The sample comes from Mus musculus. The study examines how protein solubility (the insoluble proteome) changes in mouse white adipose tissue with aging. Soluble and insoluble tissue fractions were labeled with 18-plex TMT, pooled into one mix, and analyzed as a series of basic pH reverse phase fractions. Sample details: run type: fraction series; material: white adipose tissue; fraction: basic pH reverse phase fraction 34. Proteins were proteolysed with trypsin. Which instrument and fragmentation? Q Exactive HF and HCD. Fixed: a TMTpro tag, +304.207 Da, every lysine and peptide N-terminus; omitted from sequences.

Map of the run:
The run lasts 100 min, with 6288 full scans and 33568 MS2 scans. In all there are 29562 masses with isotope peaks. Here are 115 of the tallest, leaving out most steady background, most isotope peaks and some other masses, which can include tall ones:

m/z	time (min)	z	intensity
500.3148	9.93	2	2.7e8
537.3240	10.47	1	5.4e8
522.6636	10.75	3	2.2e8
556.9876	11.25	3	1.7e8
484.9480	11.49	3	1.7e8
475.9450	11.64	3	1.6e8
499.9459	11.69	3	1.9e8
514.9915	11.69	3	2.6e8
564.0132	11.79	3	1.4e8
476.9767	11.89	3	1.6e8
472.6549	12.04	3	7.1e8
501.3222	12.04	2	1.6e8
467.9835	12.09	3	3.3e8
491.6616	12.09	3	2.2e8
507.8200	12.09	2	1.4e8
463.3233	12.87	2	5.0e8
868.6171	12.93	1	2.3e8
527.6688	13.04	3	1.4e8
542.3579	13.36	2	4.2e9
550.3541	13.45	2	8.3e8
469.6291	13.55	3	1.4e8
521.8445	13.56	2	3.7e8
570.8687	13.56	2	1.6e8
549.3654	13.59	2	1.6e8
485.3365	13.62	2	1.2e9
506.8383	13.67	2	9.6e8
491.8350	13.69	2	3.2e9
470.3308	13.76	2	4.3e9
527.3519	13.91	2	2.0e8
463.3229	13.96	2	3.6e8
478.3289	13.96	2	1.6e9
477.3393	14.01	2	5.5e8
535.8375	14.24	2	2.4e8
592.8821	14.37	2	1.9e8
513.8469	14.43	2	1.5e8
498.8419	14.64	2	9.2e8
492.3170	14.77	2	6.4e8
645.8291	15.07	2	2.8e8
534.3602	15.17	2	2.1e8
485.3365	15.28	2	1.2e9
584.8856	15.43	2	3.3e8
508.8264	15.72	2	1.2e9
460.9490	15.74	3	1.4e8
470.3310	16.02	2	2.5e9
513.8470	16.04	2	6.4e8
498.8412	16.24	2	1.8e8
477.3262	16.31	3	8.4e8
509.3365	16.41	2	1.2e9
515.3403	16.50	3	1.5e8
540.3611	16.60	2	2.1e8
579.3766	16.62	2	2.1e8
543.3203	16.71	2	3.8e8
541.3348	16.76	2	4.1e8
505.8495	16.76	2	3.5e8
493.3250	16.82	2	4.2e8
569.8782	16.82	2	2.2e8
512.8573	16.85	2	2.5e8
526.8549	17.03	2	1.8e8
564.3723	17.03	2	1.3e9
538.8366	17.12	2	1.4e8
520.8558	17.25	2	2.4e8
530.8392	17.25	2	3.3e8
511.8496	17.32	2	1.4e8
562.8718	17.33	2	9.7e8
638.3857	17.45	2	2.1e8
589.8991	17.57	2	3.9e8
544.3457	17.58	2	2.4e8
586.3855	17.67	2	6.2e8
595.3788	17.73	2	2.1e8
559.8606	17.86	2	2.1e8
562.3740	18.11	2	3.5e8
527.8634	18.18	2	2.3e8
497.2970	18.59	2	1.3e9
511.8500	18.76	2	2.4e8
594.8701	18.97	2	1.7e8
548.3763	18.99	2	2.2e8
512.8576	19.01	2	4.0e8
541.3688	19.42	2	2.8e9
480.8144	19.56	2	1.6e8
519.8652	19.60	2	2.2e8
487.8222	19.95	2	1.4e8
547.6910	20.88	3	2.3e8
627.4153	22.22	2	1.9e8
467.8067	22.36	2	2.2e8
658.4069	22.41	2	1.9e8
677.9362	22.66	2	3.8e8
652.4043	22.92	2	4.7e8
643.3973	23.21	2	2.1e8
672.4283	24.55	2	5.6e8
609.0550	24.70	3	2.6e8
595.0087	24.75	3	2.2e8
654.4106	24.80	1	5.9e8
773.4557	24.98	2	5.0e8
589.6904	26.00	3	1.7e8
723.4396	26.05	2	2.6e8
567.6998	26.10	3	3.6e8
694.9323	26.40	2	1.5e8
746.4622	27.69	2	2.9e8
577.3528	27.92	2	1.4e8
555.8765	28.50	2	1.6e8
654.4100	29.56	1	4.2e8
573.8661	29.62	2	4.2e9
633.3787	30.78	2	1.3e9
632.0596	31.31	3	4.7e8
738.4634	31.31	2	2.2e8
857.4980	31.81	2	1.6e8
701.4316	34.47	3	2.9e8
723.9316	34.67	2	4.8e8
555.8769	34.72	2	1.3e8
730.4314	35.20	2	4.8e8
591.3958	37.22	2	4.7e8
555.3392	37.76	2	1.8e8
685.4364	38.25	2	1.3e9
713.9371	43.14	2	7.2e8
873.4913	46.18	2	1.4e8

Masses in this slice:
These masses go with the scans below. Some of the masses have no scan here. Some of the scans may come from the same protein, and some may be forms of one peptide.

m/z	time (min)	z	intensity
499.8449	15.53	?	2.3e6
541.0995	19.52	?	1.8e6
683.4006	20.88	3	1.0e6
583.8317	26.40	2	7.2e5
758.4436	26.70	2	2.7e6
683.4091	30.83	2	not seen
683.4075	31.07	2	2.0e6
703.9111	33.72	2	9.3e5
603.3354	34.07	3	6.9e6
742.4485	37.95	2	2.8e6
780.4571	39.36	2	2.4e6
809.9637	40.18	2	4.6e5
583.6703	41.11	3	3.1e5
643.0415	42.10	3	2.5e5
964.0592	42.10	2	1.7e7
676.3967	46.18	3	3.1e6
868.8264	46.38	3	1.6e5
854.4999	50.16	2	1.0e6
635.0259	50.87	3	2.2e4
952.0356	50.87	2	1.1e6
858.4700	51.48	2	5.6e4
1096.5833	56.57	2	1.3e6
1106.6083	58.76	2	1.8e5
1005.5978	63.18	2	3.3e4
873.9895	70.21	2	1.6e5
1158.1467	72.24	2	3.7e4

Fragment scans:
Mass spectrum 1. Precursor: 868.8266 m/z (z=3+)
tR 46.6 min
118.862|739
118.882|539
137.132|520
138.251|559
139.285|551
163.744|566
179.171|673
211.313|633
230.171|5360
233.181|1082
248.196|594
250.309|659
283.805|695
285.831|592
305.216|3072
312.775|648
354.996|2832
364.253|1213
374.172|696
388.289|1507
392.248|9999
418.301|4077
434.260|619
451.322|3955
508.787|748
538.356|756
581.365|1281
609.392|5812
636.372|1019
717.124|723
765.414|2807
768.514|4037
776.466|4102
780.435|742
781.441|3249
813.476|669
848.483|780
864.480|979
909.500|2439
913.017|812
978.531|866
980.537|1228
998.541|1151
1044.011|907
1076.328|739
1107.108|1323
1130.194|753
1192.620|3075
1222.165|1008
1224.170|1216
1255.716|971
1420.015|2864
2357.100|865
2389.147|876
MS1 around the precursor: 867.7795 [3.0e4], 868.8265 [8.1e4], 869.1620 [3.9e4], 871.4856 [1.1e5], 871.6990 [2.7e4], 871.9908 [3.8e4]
Fragment assignments: 305.216: whole tag, 364.253: a1, 374.172: int(PFE), 392.248: b1, 451.322: y1, 538.356: y2, 609.392: y3, 636.372: b3, 765.414: b4, 781.441: y5, 848.483: b10^2, 864.480: b5, 909.500: y6, 978.531: b6, 980.537: y7, 998.541: b13^2, 1107.108: y15^2, 1192.620: b8
Match: SPFEVNVDKAQGDASK
Confidence: firm, 99%

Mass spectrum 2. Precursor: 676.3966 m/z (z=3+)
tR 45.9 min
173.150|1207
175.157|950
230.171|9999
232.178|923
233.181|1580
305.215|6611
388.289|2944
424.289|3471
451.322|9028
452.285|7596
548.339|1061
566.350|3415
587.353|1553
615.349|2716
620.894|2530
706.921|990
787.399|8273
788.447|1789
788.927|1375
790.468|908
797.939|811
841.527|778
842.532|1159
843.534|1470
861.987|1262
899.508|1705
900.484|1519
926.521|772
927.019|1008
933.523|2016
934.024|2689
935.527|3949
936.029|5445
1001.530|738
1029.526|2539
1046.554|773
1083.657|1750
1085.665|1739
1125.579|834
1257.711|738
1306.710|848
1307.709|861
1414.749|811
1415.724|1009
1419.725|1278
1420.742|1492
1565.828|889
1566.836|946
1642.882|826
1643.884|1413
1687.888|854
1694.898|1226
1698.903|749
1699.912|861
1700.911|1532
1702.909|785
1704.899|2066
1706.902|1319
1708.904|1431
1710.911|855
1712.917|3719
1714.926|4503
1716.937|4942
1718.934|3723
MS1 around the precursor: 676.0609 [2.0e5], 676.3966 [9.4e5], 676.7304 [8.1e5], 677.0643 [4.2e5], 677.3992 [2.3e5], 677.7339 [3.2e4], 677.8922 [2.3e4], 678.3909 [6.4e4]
Fragment assignments: 305.215: whole tag, 424.289: a1, 451.322: y1, 452.285: b1, 548.339: y2-H2O, 566.350: y2, 587.353: a2, 615.349: b2, 620.894: y5^2, 706.921: y7^2, 787.399: b4, 788.447: y8^2, 788.927: b8^2, 790.468: int(DLEK), 900.484: b5, 1001.530: a6, 1029.526: b6
Match: FYGDLEKDK
Confidence: firm, 99%

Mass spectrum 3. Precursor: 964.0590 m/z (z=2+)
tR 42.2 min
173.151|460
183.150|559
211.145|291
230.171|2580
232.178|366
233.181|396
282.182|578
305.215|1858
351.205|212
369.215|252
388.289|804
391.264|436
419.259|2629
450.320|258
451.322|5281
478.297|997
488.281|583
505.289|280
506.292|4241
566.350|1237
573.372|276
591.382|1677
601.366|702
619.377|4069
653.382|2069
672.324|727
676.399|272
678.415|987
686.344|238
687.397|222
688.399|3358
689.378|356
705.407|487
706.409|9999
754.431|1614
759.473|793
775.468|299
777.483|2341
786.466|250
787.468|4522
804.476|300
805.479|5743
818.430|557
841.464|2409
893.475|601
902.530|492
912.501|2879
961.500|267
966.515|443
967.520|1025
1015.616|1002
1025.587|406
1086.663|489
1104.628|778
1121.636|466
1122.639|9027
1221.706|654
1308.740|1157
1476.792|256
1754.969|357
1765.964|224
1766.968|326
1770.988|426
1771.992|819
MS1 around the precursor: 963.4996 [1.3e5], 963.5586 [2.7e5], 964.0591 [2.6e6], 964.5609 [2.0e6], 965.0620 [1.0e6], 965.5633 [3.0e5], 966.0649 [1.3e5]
Fragment assignments: 183.150: int(PI-CO), 211.145: int(PI), 282.182: int(PIA), 305.215: whole tag, 369.215: int(PIAS), 391.264: a1, 419.259: b1, 451.322: y1, 478.297: a2, 488.281: b2-H2O, 506.292: b2, 566.350: y2, 591.382: a3, 601.366: b3-H2O, 619.377: b3, 653.382: y3, 678.415: a4, 688.399: b4-H2O, 689.378: b4-NH3, 706.409: b4, 754.431: y4, 777.483: a5, 787.468: b5-H2O, 805.479: b5, 841.464: y5, 902.530: b6, 912.501: y6, 1015.616: b7, 1025.587: y7, 1086.663: b8, 1104.628: y8-H2O, 1122.639: y8, 1221.706: y9, 1308.740: y10, 1476.792: b12
Match: NSISVPIASTSDK
Confidence: firm, 99%

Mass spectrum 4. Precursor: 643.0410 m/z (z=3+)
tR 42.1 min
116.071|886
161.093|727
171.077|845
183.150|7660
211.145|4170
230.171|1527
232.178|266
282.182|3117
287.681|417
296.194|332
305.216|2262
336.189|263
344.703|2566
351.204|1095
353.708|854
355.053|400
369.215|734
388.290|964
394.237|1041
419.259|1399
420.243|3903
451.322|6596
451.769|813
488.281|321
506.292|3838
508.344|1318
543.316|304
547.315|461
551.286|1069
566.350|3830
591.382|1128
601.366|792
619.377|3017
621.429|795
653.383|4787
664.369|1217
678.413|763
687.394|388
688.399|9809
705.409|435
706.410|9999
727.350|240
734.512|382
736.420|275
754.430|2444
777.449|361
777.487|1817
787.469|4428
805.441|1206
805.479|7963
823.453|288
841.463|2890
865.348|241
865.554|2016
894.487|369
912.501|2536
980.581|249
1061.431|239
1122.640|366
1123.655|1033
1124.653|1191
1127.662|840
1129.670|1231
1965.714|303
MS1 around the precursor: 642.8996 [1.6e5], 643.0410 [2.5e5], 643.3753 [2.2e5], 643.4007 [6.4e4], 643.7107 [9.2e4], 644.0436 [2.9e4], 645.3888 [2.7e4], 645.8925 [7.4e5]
Same neutral mass as scan 3, in a different charge state and at about the same time. Shared peaks include scan 3's b5, y1, y2, y3, y4, y5, y6 and y8.
Fragment assignments: 183.150: int(PI-CO), 211.145: int(PI), 282.182: int(PIA), 305.216: whole tag, 369.215: int(PIAS), 419.259: b1, 451.322: y1, 488.281: b2-H2O, 506.292: b2, 566.350: y2, 591.382: a3, 601.366: b3-H2O, 619.377: b3, 653.383: y3, 678.413: a4, 688.399: b4-H2O, 706.410: b4, 736.420: y4-H2O, 754.430: y4, 777.487: a5, 787.469: b5-H2O, 805.479: b5, 823.453: y5-H2O, 841.463: y5, 894.487: y6-H2O, 912.501: y6, 1122.640: y8
Match: NSISVPIASTSDK
Confidence: firm, 99%

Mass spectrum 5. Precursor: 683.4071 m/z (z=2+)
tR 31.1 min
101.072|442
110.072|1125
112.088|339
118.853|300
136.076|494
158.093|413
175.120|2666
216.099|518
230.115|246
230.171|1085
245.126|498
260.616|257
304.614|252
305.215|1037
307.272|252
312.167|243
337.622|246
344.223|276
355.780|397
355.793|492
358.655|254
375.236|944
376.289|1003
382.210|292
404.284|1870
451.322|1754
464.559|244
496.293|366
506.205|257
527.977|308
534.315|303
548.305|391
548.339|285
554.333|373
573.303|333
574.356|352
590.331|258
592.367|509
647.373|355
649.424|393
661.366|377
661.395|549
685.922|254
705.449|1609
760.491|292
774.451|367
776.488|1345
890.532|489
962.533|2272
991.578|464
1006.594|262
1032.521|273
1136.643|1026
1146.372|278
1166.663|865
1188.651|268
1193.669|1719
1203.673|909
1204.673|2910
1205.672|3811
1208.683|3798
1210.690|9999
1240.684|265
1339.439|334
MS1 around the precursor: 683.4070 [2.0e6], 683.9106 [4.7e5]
Fragment assignments: 112.088: Imm-R-NH3, 158.093: y1-NH3, 175.120: y1, 245.126: y2-NH3, 305.215: whole tag, 375.236: y3, 376.289: a1, 404.284: b1, 573.303: y5-NH3, 574.356: b3-H2O, 590.331: y5, 592.367: b3, 661.366: y6, 705.449: b4, 774.451: y7, 776.488: b5, 890.532: b6, 962.533: y9, 991.578: b7
Match: VSTLANTLSR
Confidence: firm, 99%

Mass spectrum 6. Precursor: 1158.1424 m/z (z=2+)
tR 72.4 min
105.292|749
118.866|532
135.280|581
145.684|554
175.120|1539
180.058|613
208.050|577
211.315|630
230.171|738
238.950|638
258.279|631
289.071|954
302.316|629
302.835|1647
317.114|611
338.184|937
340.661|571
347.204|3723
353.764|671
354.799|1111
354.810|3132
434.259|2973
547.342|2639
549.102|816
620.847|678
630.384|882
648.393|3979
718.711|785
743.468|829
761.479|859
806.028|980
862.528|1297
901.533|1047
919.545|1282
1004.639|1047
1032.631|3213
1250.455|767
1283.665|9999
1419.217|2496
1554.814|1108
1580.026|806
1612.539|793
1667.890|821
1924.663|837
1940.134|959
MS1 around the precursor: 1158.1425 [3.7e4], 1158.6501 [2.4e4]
Fragment assignments: 175.120: y1, 347.204: y3, 434.259: b1, 547.342: b2, 630.384: b3-H2O, 648.393: b3, 743.468: b4-H2O, 761.479: b4, 862.528: b5, 901.533: b6-H2O, 919.545: b6, 1004.639: a7, 1032.631: b7, 1283.665: y13, 1554.814: y16, 1667.890: y17
Match: ELTITGLPPAVTVAEGDTAR
Confidence: good, 90%

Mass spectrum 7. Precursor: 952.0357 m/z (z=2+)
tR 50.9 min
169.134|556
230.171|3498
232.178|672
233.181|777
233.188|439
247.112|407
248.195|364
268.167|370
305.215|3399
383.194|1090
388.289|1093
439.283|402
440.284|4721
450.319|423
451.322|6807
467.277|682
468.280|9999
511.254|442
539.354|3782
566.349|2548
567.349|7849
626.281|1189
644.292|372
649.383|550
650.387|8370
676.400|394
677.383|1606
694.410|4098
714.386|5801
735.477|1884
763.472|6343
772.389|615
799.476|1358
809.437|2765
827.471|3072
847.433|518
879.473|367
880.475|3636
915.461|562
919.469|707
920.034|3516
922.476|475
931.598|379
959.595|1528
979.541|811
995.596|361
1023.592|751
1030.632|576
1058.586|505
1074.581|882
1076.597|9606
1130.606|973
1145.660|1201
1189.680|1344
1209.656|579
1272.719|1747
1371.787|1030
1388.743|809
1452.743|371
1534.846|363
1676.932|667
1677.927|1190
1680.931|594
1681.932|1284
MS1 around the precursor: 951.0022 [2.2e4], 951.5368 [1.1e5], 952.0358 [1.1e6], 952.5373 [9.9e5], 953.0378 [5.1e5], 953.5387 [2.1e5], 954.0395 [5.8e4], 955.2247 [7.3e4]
Fragment assignments: 247.112: int(VM[Oxidation]), 268.167: int(PVA), 305.215: whole tag, 383.194: int(PVAD), 440.284: a1, 451.322: y1, 468.280: b1, 511.254: int(PVADQ), 539.354: a2, 566.349: y2, 567.349: b2, 626.281: int(PVADQD), 650.387: b3-CH4SO, 676.400: y3-H2O, 677.383: y3-NH3, 694.410: y3, 714.386: b3, 763.472: b4-CH4SO, 799.476: a4, 809.437: y4, 827.471: b4, 880.475: y5, 920.034: prec-CH4SO^2, 959.595: b6-CH4SO, 979.541: y6, 995.596: a6, 1023.592: b6, 1030.632: b7-CH4SO, 1058.586: y7-H2O, 1076.597: y7, 1145.660: b8-CH4SO, 1189.680: y8, 1209.656: b8, 1272.719: y9-CH4SO, 1371.787: y10-CH4SO, 1388.743: b10-CH4SO, 1452.743: b10
Match: YVM[Oxidation]LPVADQDK
Confidence: firm, 99%

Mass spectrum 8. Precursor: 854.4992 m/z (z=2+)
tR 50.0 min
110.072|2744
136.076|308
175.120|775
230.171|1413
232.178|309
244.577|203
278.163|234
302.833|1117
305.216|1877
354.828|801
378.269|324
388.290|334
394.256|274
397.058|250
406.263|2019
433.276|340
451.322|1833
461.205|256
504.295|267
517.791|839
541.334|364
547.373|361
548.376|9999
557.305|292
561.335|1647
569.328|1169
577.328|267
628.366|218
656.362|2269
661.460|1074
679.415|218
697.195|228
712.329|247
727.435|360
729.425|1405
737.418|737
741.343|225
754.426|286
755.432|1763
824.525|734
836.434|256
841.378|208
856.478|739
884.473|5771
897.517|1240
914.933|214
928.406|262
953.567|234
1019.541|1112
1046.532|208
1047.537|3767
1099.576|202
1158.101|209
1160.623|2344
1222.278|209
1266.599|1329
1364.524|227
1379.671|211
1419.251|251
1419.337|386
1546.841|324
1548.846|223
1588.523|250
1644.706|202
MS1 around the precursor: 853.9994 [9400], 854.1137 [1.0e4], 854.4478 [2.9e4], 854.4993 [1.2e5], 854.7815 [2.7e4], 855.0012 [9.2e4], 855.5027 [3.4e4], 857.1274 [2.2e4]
Fragment assignments: 136.076: Imm-Y, 305.216: whole tag, 378.269: a1, 406.263: b1, 451.322: y1, 541.334: a2, 548.376: y2, 561.335: y7-H2O^2, 569.328: b2, 628.366: a3, 656.362: b3, 661.460: y3, 727.435: a4, 737.418: b4-H2O, 755.432: b4, 824.525: y4, 856.478: a5, 884.473: b5, 953.567: y5, 1019.541: a6, 1047.537: b6, 1160.623: b7
Match: TYSVEYLPK
Confidence: firm, 99%

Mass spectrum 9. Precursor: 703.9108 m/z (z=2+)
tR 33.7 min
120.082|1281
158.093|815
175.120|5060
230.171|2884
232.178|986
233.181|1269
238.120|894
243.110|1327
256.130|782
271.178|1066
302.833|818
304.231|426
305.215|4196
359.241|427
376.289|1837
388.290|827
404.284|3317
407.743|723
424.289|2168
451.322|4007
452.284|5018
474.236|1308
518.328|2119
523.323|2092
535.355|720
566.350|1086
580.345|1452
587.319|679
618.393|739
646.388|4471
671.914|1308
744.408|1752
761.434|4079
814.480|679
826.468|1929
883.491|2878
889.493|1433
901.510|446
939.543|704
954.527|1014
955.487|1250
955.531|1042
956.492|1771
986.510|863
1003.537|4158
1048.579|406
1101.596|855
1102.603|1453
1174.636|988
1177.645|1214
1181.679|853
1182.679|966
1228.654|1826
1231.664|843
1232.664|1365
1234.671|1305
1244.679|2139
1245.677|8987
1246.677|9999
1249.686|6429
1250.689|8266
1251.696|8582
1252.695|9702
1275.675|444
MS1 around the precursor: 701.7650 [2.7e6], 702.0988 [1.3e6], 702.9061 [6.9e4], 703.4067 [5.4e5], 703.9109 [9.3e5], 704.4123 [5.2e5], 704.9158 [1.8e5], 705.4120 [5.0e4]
Fragment assignments: 120.082: Imm-F, 158.093: y1-NH3, 175.120: y1, 238.120: int(PAS-H2O), 256.130: int(PAS), 271.178: y2-NH3, 305.215: whole tag, 359.241: y3, 376.289: a1, 404.284: b1, 474.236: int(PASFA), 518.328: b2, 587.319: int(PASFAI), 618.393: a3, 646.388: b3, 744.408: y7-NH3, 761.434: y7, 814.480: b5, 883.491: b6-H2O, 889.493: y8, 901.510: b6, 986.510: y9-NH3, 1003.537: y9, 1048.579: b7
Match: VNQPASFAIR
Confidence: firm, 99%

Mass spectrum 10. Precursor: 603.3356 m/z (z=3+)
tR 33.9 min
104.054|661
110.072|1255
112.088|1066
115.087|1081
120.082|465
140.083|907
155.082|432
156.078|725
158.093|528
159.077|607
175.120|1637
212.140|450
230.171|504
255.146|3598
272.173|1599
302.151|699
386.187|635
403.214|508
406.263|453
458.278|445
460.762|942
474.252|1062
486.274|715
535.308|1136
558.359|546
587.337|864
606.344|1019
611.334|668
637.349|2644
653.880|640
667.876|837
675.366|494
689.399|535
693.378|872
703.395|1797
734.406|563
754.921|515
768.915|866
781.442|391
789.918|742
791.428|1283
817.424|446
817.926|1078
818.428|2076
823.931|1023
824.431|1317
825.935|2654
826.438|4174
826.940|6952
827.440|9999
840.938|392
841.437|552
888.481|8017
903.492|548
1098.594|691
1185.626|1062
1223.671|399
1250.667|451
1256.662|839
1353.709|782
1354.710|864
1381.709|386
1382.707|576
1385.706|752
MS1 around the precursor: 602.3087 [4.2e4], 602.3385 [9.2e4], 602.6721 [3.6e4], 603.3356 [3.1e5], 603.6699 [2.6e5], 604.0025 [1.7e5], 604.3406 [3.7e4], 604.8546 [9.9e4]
Fragment assignments: 104.054: Imm-M, 112.088: Imm-R-NH3, 120.082: Imm-F, 155.082: int(PG), 158.093: y1-NH3, 159.077: int(AS), 175.120: y1, 255.146: y2-NH3, 272.173: y2, 302.151: int(PGF), 386.187: y3-NH3, 403.214: y3, 406.263: b1, 460.762: b6^2, 474.252: y4, 486.274: int(PGFLA), 535.308: b2, 587.337: y5, 606.344: b3, 611.334: b9^2, 637.349: y12^2, 667.876: b10^2, 675.366: b4-H2O, 693.378: b4, 703.395: b11^2, 734.406: y6, 768.915: b12^2, 791.428: y7, 888.481: y8, 903.492: b6-NH3, 1098.594: y10-NH3, 1185.626: y11-NH3, 1256.662: y12-NH3, 1385.706: y13-NH3
Match: TEASARPGFLAMPR
Confidence: firm, 99%

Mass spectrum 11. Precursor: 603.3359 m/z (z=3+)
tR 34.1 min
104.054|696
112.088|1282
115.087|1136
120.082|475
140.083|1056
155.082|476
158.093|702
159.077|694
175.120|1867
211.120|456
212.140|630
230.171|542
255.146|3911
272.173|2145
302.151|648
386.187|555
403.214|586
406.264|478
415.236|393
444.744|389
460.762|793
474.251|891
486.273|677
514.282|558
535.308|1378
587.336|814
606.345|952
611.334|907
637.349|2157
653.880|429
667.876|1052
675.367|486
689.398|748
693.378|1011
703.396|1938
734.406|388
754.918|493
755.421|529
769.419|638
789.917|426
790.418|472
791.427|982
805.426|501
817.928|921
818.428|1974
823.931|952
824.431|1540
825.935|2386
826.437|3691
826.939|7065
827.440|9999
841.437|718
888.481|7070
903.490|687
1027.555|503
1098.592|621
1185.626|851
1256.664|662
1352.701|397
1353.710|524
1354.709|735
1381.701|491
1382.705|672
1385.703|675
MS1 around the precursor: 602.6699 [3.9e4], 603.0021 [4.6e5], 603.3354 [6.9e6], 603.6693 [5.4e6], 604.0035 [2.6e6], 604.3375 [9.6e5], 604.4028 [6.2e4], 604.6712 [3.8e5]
Same precursor as scan 10 and at about the same time. Shared peaks include scan 10's y2, y3, y4, y5, y6, y7, y8 and y12^2.
Fragment assignments: 104.054: Imm-M, 112.088: Imm-R-NH3, 120.082: Imm-F, 155.082: int(PG), 158.093: y1-NH3, 159.077: int(AS), 175.120: y1, 255.146: y2-NH3, 272.173: y2, 302.151: int(PGF), 386.187: y3-NH3, 403.214: y3, 406.264: b1, 415.236: int(PGFL), 444.744: y8^2, 460.762: b6^2, 474.251: y4, 486.273: int(PGFLA), 514.282: y9-NH3^2, 535.308: b2, 587.336: y5, 606.345: b3, 611.334: b9^2, 637.349: y12^2, 667.876: b10^2, 675.367: b4-H2O, 693.378: b4, 703.396: b11^2, 734.406: y6, 791.427: y7, 888.481: y8, 903.490: b6-NH3, 1027.555: y9-NH3, 1098.592: y10-NH3, 1185.626: y11-NH3, 1256.664: y12-NH3, 1385.703: y13-NH3
Match: TEASARPGFLAMPR
Confidence: firm, 99%

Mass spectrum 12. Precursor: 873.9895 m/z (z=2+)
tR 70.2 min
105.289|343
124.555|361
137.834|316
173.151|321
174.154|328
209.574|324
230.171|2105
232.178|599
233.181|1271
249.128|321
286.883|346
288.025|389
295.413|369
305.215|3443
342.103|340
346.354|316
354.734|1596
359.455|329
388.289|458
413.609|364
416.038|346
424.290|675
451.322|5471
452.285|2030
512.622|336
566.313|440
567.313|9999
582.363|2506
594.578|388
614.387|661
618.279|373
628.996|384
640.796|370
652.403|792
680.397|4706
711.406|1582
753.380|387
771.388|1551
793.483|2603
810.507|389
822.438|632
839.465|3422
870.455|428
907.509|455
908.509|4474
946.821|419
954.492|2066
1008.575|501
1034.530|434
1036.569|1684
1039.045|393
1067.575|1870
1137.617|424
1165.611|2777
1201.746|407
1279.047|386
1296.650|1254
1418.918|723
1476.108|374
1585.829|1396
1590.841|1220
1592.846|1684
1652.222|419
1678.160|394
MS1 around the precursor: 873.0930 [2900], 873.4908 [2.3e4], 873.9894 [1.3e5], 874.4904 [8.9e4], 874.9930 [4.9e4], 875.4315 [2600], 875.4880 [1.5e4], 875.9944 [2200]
Fragment assignments: 305.215: whole tag, 424.290: a1, 451.322: y1, 452.285: b1, 567.313: b2, 582.363: y2, 652.403: a3, 680.397: b3, 711.406: y3, 793.483: b4, 822.438: y4-NH3, 839.465: y4, 908.509: b5, 954.492: y5, 1008.575: a6, 1036.569: b6, 1067.575: y6, 1137.617: a7, 1165.611: b7, 1296.650: b8
Match: FDILDQEMK
Confidence: firm, 99%

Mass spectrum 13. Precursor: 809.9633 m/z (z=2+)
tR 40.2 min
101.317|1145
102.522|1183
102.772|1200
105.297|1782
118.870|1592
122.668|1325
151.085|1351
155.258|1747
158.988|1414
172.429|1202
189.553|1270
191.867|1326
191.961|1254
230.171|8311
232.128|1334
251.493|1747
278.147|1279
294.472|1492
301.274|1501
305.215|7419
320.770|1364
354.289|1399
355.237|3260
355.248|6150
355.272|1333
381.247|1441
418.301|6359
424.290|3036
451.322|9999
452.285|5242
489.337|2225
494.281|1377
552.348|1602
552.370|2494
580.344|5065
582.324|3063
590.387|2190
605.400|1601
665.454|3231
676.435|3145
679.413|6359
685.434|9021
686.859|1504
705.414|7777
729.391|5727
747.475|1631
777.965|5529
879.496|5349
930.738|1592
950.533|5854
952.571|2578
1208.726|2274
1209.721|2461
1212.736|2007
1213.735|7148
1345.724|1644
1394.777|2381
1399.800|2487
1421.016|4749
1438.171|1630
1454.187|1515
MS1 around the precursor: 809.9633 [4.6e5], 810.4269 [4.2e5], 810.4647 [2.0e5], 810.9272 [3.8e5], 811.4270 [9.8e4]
Fragment assignments: 305.215: whole tag, 424.290: a1, 451.322: y1, 452.285: b1, 552.348: a3, 580.344: b3, 605.400: y3-CH4SO, 676.435: y4-CH4SO, 679.413: b4, 747.475: y5-CH4SO, 777.965: prec-CH4SO^2, 879.496: b6, 950.533: b7
Match: FGAVEAAM[Oxidation]AK
Confidence: fair, 70%

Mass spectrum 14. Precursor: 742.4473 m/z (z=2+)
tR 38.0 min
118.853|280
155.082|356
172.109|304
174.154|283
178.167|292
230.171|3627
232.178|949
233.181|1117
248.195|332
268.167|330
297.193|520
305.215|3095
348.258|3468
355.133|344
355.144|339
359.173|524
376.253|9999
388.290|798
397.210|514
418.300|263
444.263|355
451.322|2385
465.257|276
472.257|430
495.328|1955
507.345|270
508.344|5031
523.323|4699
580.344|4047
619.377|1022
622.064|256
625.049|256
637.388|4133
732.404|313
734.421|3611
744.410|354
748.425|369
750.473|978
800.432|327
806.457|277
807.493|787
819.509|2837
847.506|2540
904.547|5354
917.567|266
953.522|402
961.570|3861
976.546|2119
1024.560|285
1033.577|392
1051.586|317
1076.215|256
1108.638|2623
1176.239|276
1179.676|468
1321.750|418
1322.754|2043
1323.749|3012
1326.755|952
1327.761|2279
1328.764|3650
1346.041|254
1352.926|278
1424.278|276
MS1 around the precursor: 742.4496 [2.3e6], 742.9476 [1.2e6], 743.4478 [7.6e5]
Fragment assignments: 155.082: int(GP), 268.167: int(PGI), 305.215: whole tag, 348.258: a1, 359.173: int(FGPG), 376.253: b1, 397.210: int(PGIE), 444.263: y6-NH3^2, 451.322: y1, 495.328: a2, 508.344: y2, 523.323: b2, 580.344: b3, 619.377: y3-H2O, 637.388: y3, 734.421: b5, 750.473: y4, 807.493: y5, 819.509: a6, 847.506: b6, 904.547: y6, 961.570: y7, 976.546: b7, 1033.577: b8, 1108.638: y8
Match: AFGPGIEGK
Confidence: firm, 99%

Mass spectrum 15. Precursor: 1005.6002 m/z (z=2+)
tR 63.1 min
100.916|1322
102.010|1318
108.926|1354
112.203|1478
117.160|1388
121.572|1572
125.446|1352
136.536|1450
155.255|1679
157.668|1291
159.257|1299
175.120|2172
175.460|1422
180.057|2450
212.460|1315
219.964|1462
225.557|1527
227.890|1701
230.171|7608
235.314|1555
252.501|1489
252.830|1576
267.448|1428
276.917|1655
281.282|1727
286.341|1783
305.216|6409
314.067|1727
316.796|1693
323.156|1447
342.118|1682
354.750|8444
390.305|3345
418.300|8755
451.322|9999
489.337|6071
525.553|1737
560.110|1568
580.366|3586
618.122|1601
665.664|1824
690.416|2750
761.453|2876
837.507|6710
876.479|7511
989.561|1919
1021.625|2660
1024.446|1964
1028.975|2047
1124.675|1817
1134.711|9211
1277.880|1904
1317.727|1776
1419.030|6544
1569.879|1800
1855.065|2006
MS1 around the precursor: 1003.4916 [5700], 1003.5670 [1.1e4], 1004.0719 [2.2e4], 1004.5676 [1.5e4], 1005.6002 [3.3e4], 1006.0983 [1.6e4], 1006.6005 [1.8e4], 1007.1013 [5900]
Fragment assignments: 305.216: whole tag, 390.305: a1, 418.300: b1, 451.322: y1, 489.337: b2, 580.366: y2, 690.416: b5, 761.453: b6, 837.507: y5, 876.479: b7, 989.561: b8, 1021.625: y7, 1134.711: y8, 1317.727: b12
Match: LASGGADLALGSIEK
Confidence: firm, 99%

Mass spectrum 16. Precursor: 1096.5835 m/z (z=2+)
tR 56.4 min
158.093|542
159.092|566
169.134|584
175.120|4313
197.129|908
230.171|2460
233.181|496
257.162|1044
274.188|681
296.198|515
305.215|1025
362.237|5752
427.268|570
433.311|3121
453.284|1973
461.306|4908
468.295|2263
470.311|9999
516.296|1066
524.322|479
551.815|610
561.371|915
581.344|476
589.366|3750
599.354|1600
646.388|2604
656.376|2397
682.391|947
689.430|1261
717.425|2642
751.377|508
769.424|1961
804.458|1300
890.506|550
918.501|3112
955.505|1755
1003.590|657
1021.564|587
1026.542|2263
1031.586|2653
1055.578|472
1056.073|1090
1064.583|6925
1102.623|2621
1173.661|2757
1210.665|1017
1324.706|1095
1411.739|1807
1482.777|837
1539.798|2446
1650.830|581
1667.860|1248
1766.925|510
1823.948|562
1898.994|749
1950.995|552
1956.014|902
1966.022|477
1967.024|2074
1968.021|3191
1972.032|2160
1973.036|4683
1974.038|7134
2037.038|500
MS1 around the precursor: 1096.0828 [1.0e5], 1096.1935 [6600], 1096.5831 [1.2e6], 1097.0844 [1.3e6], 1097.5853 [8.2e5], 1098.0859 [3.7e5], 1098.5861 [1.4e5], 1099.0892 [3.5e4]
Fragment assignments: 158.093: y1-NH3, 159.092: Imm-W, 169.134: int(PV-CO), 175.120: y1, 197.129: int(PV), 257.162: y2-NH3, 274.188: y2, 296.198: int(PVV), 305.215: whole tag, 362.237: b1, 433.311: a2, 453.284: y4-NH3, 461.306: b2, 470.311: y4, 561.371: a3, 581.344: y5-H2O, 589.366: b3, 599.354: y5, 646.388: b4, 682.391: y6-CH4SO, 689.430: a5, 717.425: b5, 769.424: y7-CH4SO, 804.458: b6, 890.506: a7, 918.501: b7, 955.505: y8-CH4SO, 1003.590: a8, 1026.542: y9-CH4SO, 1031.586: b8, 1064.583: prec-CH4SO^2, 1102.623: b9, 1173.661: b10, 1210.665: y11-CH4SO, 1324.706: y12-CH4SO, 1411.739: y13-CH4SO, 1482.777: y14-CH4SO, 1539.798: y15-CH4SO, 1667.860: y16-CH4SO, 1766.925: y17-CH4SO
Match: GVQGASNLAAWSM[Oxidation]EPVVR
Confidence: firm, 98%

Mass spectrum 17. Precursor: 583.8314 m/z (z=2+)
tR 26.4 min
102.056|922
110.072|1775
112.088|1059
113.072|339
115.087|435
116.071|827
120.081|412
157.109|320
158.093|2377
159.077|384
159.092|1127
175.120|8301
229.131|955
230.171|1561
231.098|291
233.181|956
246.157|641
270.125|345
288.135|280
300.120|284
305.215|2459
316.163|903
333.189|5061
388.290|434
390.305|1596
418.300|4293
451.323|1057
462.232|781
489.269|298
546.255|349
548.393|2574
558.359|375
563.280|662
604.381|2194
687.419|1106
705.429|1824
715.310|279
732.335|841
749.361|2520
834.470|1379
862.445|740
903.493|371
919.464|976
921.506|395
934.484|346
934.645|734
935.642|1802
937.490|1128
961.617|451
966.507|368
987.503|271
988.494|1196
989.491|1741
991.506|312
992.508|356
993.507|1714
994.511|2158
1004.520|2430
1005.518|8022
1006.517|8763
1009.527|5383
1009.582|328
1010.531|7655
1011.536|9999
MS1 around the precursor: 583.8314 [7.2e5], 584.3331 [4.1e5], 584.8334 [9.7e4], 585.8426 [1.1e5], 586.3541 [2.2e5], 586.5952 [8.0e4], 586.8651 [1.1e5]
Fragment assignments: 102.056: Imm-E, 112.088: Imm-R-NH3, 157.109: y1-H2O, 158.093: y1-NH3, 159.092: Imm-W, 175.120: y1, 229.131: y2-NH3, 246.157: y2, 305.215: whole tag, 316.163: y3-NH3, 333.189: y3, 390.305: a1, 418.300: b1, 462.232: y4, 546.255: y5-NH3, 563.280: y5, 604.381: b2, 687.419: b3-H2O, 705.429: b3, 732.335: y6-NH3, 749.361: y6, 834.470: b4, 903.493: b5-H2O, 921.506: b5
Match: LWTESAR
Confidence: firm, 99%

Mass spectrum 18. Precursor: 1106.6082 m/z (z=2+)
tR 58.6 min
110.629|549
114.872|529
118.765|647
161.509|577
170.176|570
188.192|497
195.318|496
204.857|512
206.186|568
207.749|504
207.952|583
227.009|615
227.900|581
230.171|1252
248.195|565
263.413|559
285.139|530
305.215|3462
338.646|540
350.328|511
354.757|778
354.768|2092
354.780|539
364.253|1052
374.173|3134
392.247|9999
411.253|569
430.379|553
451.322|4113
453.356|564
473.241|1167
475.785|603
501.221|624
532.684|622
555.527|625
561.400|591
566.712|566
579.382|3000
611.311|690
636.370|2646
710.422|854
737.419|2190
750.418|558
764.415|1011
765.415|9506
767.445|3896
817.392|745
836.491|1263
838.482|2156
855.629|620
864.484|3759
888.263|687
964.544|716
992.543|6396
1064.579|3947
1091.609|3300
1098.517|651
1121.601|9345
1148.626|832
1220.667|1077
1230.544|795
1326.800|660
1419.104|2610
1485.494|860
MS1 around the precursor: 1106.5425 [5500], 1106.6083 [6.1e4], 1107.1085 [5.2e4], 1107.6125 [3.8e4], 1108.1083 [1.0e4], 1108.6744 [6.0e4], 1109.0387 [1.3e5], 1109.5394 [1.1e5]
Fragment assignments: 305.215: whole tag, 364.253: a1, 374.173: int(PFE), 392.247: b1, 451.322: y1, 473.241: int(PFEV), 579.382: y2, 636.370: b3, 710.422: y3, 737.419: a4, 750.418: y4-NH3, 765.415: b4, 767.445: y4, 836.491: a5, 838.482: y5, 864.484: b5, 964.544: a6, 992.543: b6, 1064.579: y7, 1091.609: b7, 1121.601: y8, 1148.626: b8, 1220.667: y9
Match: SPFEVQVGPEAGMQK
Confidence: firm, 99%

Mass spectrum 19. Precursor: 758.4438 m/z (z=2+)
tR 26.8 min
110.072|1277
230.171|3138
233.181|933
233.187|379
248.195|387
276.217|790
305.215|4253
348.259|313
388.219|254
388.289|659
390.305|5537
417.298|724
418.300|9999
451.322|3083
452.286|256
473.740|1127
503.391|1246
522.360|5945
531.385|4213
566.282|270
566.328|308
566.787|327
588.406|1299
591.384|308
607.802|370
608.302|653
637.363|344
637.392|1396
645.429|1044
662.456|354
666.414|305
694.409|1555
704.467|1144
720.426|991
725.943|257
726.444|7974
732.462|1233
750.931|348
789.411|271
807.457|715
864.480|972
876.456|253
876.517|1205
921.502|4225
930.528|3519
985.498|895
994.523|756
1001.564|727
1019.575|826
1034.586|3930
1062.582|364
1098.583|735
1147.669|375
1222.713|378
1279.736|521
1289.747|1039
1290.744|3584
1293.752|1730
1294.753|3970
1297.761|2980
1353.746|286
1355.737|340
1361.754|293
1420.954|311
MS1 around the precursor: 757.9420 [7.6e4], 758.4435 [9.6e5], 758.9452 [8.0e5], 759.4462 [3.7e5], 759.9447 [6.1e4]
Fragment assignments: 305.215: whole tag, 390.305: a1, 418.300: b1, 451.322: y1, 503.391: a2, 522.360: y2, 531.385: b2, 588.406: b3, 637.392: y3, 645.429: b4, 704.467: a5, 720.426: y4-CH4SO, 726.444: prec-CH4SO^2, 732.462: b5, 807.457: y5-CH4SO, 864.480: y6-CH4SO, 921.502: y7-CH4SO, 930.528: b7-CH4SO, 985.498: y7, 994.523: b7, 1001.564: b8-CH4SO, 1034.586: y8-CH4SO, 1098.583: y8
Match: IIGGSM[Oxidation]DAK
Confidence: firm, 99%

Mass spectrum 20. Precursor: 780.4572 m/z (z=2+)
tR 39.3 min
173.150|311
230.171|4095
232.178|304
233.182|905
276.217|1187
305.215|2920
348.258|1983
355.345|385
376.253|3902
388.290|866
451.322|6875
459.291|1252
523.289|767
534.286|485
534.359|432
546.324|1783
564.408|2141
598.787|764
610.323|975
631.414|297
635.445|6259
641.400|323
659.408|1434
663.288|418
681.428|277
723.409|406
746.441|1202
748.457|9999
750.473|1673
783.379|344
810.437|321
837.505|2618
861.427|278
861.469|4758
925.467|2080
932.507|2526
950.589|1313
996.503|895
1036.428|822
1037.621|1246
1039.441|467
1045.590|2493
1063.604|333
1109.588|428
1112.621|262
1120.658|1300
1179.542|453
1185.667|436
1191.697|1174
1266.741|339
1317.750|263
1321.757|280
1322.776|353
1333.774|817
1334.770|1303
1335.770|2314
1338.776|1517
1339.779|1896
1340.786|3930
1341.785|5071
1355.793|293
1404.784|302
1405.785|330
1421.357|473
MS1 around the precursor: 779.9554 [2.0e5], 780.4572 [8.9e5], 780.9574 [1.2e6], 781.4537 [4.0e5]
Fragment assignments: 305.215: whole tag, 348.258: a1, 376.253: b1, 451.322: y1, 459.291: b2-CH4SO, 523.289: b2, 546.324: b3-CH4SO, 564.408: y2, 610.323: b3, 635.445: y3, 659.408: b4-CH4SO, 723.409: b4, 746.441: b5-CH4SO, 748.457: prec-CH4SO^2, 750.473: y4, 810.437: b5, 837.505: y5, 861.469: b6-CH4SO, 925.467: b6, 932.507: b7-CH4SO, 950.589: y6, 996.503: b7, 1037.621: y7, 1045.590: b8-CH4SO, 1109.588: b8, 1120.658: y8-CH4SO
Match: AM[Oxidation]SLSDALK
Confidence: firm, 99%

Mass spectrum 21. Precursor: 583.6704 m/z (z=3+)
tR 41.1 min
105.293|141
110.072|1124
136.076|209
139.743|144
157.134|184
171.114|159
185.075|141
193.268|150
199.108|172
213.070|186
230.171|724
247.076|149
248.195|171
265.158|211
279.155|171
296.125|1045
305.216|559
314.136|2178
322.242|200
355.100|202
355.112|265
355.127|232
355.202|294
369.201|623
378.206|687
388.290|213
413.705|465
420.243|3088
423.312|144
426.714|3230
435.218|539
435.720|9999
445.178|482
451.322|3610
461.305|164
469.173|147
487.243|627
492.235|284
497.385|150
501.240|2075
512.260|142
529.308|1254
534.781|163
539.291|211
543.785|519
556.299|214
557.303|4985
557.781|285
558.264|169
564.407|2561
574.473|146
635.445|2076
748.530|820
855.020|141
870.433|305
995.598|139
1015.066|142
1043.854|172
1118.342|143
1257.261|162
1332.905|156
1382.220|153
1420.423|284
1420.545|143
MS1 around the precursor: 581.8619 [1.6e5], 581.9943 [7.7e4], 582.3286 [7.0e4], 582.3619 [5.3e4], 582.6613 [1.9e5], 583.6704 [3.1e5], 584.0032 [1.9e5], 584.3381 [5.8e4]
Fragment assignments: 110.072: Imm-H, 171.114: int(PT-CO), 199.108: int(PT), 247.076: int(DM), 279.155: b2^2, 296.125: int(PTD-H2O), 305.216: whole tag, 314.136: int(PTD), 369.201: b4-H2O^2, 378.206: b4^2, 420.243: b1, 426.714: b5-H2O^2, 435.720: b5^2, 445.178: int(PTDM), 451.322: y1, 492.235: b6-H2O^2, 501.240: b6^2, 529.308: a2, 539.291: b2-H2O, 557.303: b2, 557.781: b7^2, 558.264: int(PTDML), 564.407: y2, 635.445: y3, 748.530: y4, 870.433: b5
Match: DHPTDMLALK
Confidence: firm, 99%

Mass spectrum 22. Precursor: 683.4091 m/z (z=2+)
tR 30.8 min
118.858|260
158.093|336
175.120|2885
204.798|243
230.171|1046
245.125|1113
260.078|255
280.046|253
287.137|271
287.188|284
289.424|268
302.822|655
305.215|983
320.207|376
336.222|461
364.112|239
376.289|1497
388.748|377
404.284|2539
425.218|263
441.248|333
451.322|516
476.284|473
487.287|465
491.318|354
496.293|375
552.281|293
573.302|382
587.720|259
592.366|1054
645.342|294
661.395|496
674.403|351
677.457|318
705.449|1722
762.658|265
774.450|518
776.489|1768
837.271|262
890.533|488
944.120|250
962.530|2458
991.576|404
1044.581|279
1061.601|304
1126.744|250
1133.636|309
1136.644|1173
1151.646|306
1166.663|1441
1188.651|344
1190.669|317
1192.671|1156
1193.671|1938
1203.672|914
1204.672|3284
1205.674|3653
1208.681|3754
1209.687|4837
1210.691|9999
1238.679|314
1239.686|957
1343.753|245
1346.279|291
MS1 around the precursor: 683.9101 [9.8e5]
Same precursor as scan 5 and at about the same time. The peaks in common include scan 5's b3, b4, b5, b6, b7, y1, y7 and y9.
Fragment assignments: 158.093: y1-NH3, 175.120: y1, 245.125: y2-NH3, 287.137: int(ANT), 305.215: whole tag, 376.289: a1, 404.284: b1, 476.284: y4, 491.318: b2, 573.302: y5-NH3, 592.366: b3, 674.403: prec-H2O^2, 677.457: a4, 705.449: b4, 774.450: y7, 776.489: b5, 890.533: b6, 962.530: y9, 991.576: b7
Match: VSTLANTLSR
Confidence: firm, 99%

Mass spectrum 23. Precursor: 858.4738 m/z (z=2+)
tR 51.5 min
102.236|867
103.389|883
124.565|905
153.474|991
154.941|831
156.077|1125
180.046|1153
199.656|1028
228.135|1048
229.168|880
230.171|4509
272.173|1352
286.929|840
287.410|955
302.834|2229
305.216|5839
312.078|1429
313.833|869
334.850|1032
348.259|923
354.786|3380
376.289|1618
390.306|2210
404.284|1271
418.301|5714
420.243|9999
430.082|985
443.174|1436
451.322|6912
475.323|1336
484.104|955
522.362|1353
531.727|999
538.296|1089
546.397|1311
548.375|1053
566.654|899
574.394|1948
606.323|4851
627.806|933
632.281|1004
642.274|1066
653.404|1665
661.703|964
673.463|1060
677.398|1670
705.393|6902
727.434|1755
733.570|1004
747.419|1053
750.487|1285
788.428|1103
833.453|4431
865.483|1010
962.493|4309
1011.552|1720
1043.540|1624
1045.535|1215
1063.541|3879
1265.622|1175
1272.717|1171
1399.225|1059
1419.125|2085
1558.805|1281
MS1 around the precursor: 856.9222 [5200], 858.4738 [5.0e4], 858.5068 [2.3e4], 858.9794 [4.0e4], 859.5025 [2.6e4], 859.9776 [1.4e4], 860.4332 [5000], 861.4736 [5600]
Fragment assignments: 228.135: int(VQ), 305.216: whole tag, 420.243: b1, 451.322: y1, 522.362: y2, 606.323: b2, 653.404: y3, 677.398: a3, 705.393: b3, 833.453: b4, 865.483: y5-H2O, 962.493: b5, 1011.552: y6, 1045.535: b6-H2O, 1063.541: b6, 1265.622: b8
Match: DWVQETMAK
Confidence: firm, 99%
Probably mixed in: IGVVGGSDFEK, 2+, precursor 858.50. Ions: 475.323: b2, 574.394: b3, 673.463: b4, 727.434: y3, 1043.540: y7

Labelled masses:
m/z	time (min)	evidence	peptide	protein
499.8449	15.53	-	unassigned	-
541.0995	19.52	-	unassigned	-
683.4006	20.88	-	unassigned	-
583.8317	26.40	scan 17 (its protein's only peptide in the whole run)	LWTESAR	Rdh13 (rests on one peptide)
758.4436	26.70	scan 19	IIGGSM[Oxidation]DAK	Hp
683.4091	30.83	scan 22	VSTLANTLSR	Plin1
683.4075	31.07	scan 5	VSTLANTLSR	Plin1
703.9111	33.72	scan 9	VNQPASFAIR	Flnb
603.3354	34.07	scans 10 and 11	TEASARPGFLAMPR	Plin1
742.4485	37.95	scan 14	AFGPGIEGK	Flnb
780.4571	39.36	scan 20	AM[Oxidation]SLSDALK	Plin1
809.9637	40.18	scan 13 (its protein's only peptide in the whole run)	FGAVEAAM[Oxidation]AK (uncertain)	Ptges2, if the peptide is right (rests on one peptide)
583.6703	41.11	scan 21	DHPTDMLALK	Ttc38
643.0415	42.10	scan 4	NSISVPIASTSDK	Plin1
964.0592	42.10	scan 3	NSISVPIASTSDK	Plin1
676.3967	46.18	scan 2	FYGDLEKDK	Calr
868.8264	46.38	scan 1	SPFEVNVDKAQGDASK	Flnb
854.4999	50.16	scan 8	TYSVEYLPK	Flnb
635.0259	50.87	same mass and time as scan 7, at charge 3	YVM[Oxidation]LPVADQDK	Hp
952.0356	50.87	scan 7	YVM[Oxidation]LPVADQDK	Hp
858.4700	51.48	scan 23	DWVQETMAK	Hp
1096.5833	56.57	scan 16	GVQGASNLAAWSM[Oxidation]EPVVR	Plin1
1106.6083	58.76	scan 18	SPFEVQVGPEAGMQK	Flnb
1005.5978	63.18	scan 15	LASGGADLALGSIEK	Plin1
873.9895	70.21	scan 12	FDILDQEMK	Sptb
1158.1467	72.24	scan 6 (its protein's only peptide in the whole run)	ELTITGLPPAVTVAEGDTAR	Papln (rests on one peptide)

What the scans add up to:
- Scans 1, 8, 9, 14 and 18: 5 peptides of Filamin-B (Flnb, Q80X90). These scans cover residues 314-322, 341-356, 537-551, 1233-1241 and 2302-2311 of its 2602 residues.
- Scans 3, 4, 5, 10, 11, 15, 16, 20 and 22: 6 peptides of Perilipin-1 (Plin1, Q8CGN5). These scans cover residues 61-78, 129-141, 172-186, 221-230, 382-390 and 471-484 of its 517 residues.
- Scans 7, 19 and 23: 3 peptides of Haptoglobin (Hp, Q61646). These scans cover residues 103-111, 239-249 and 338-346 of its 347 residues.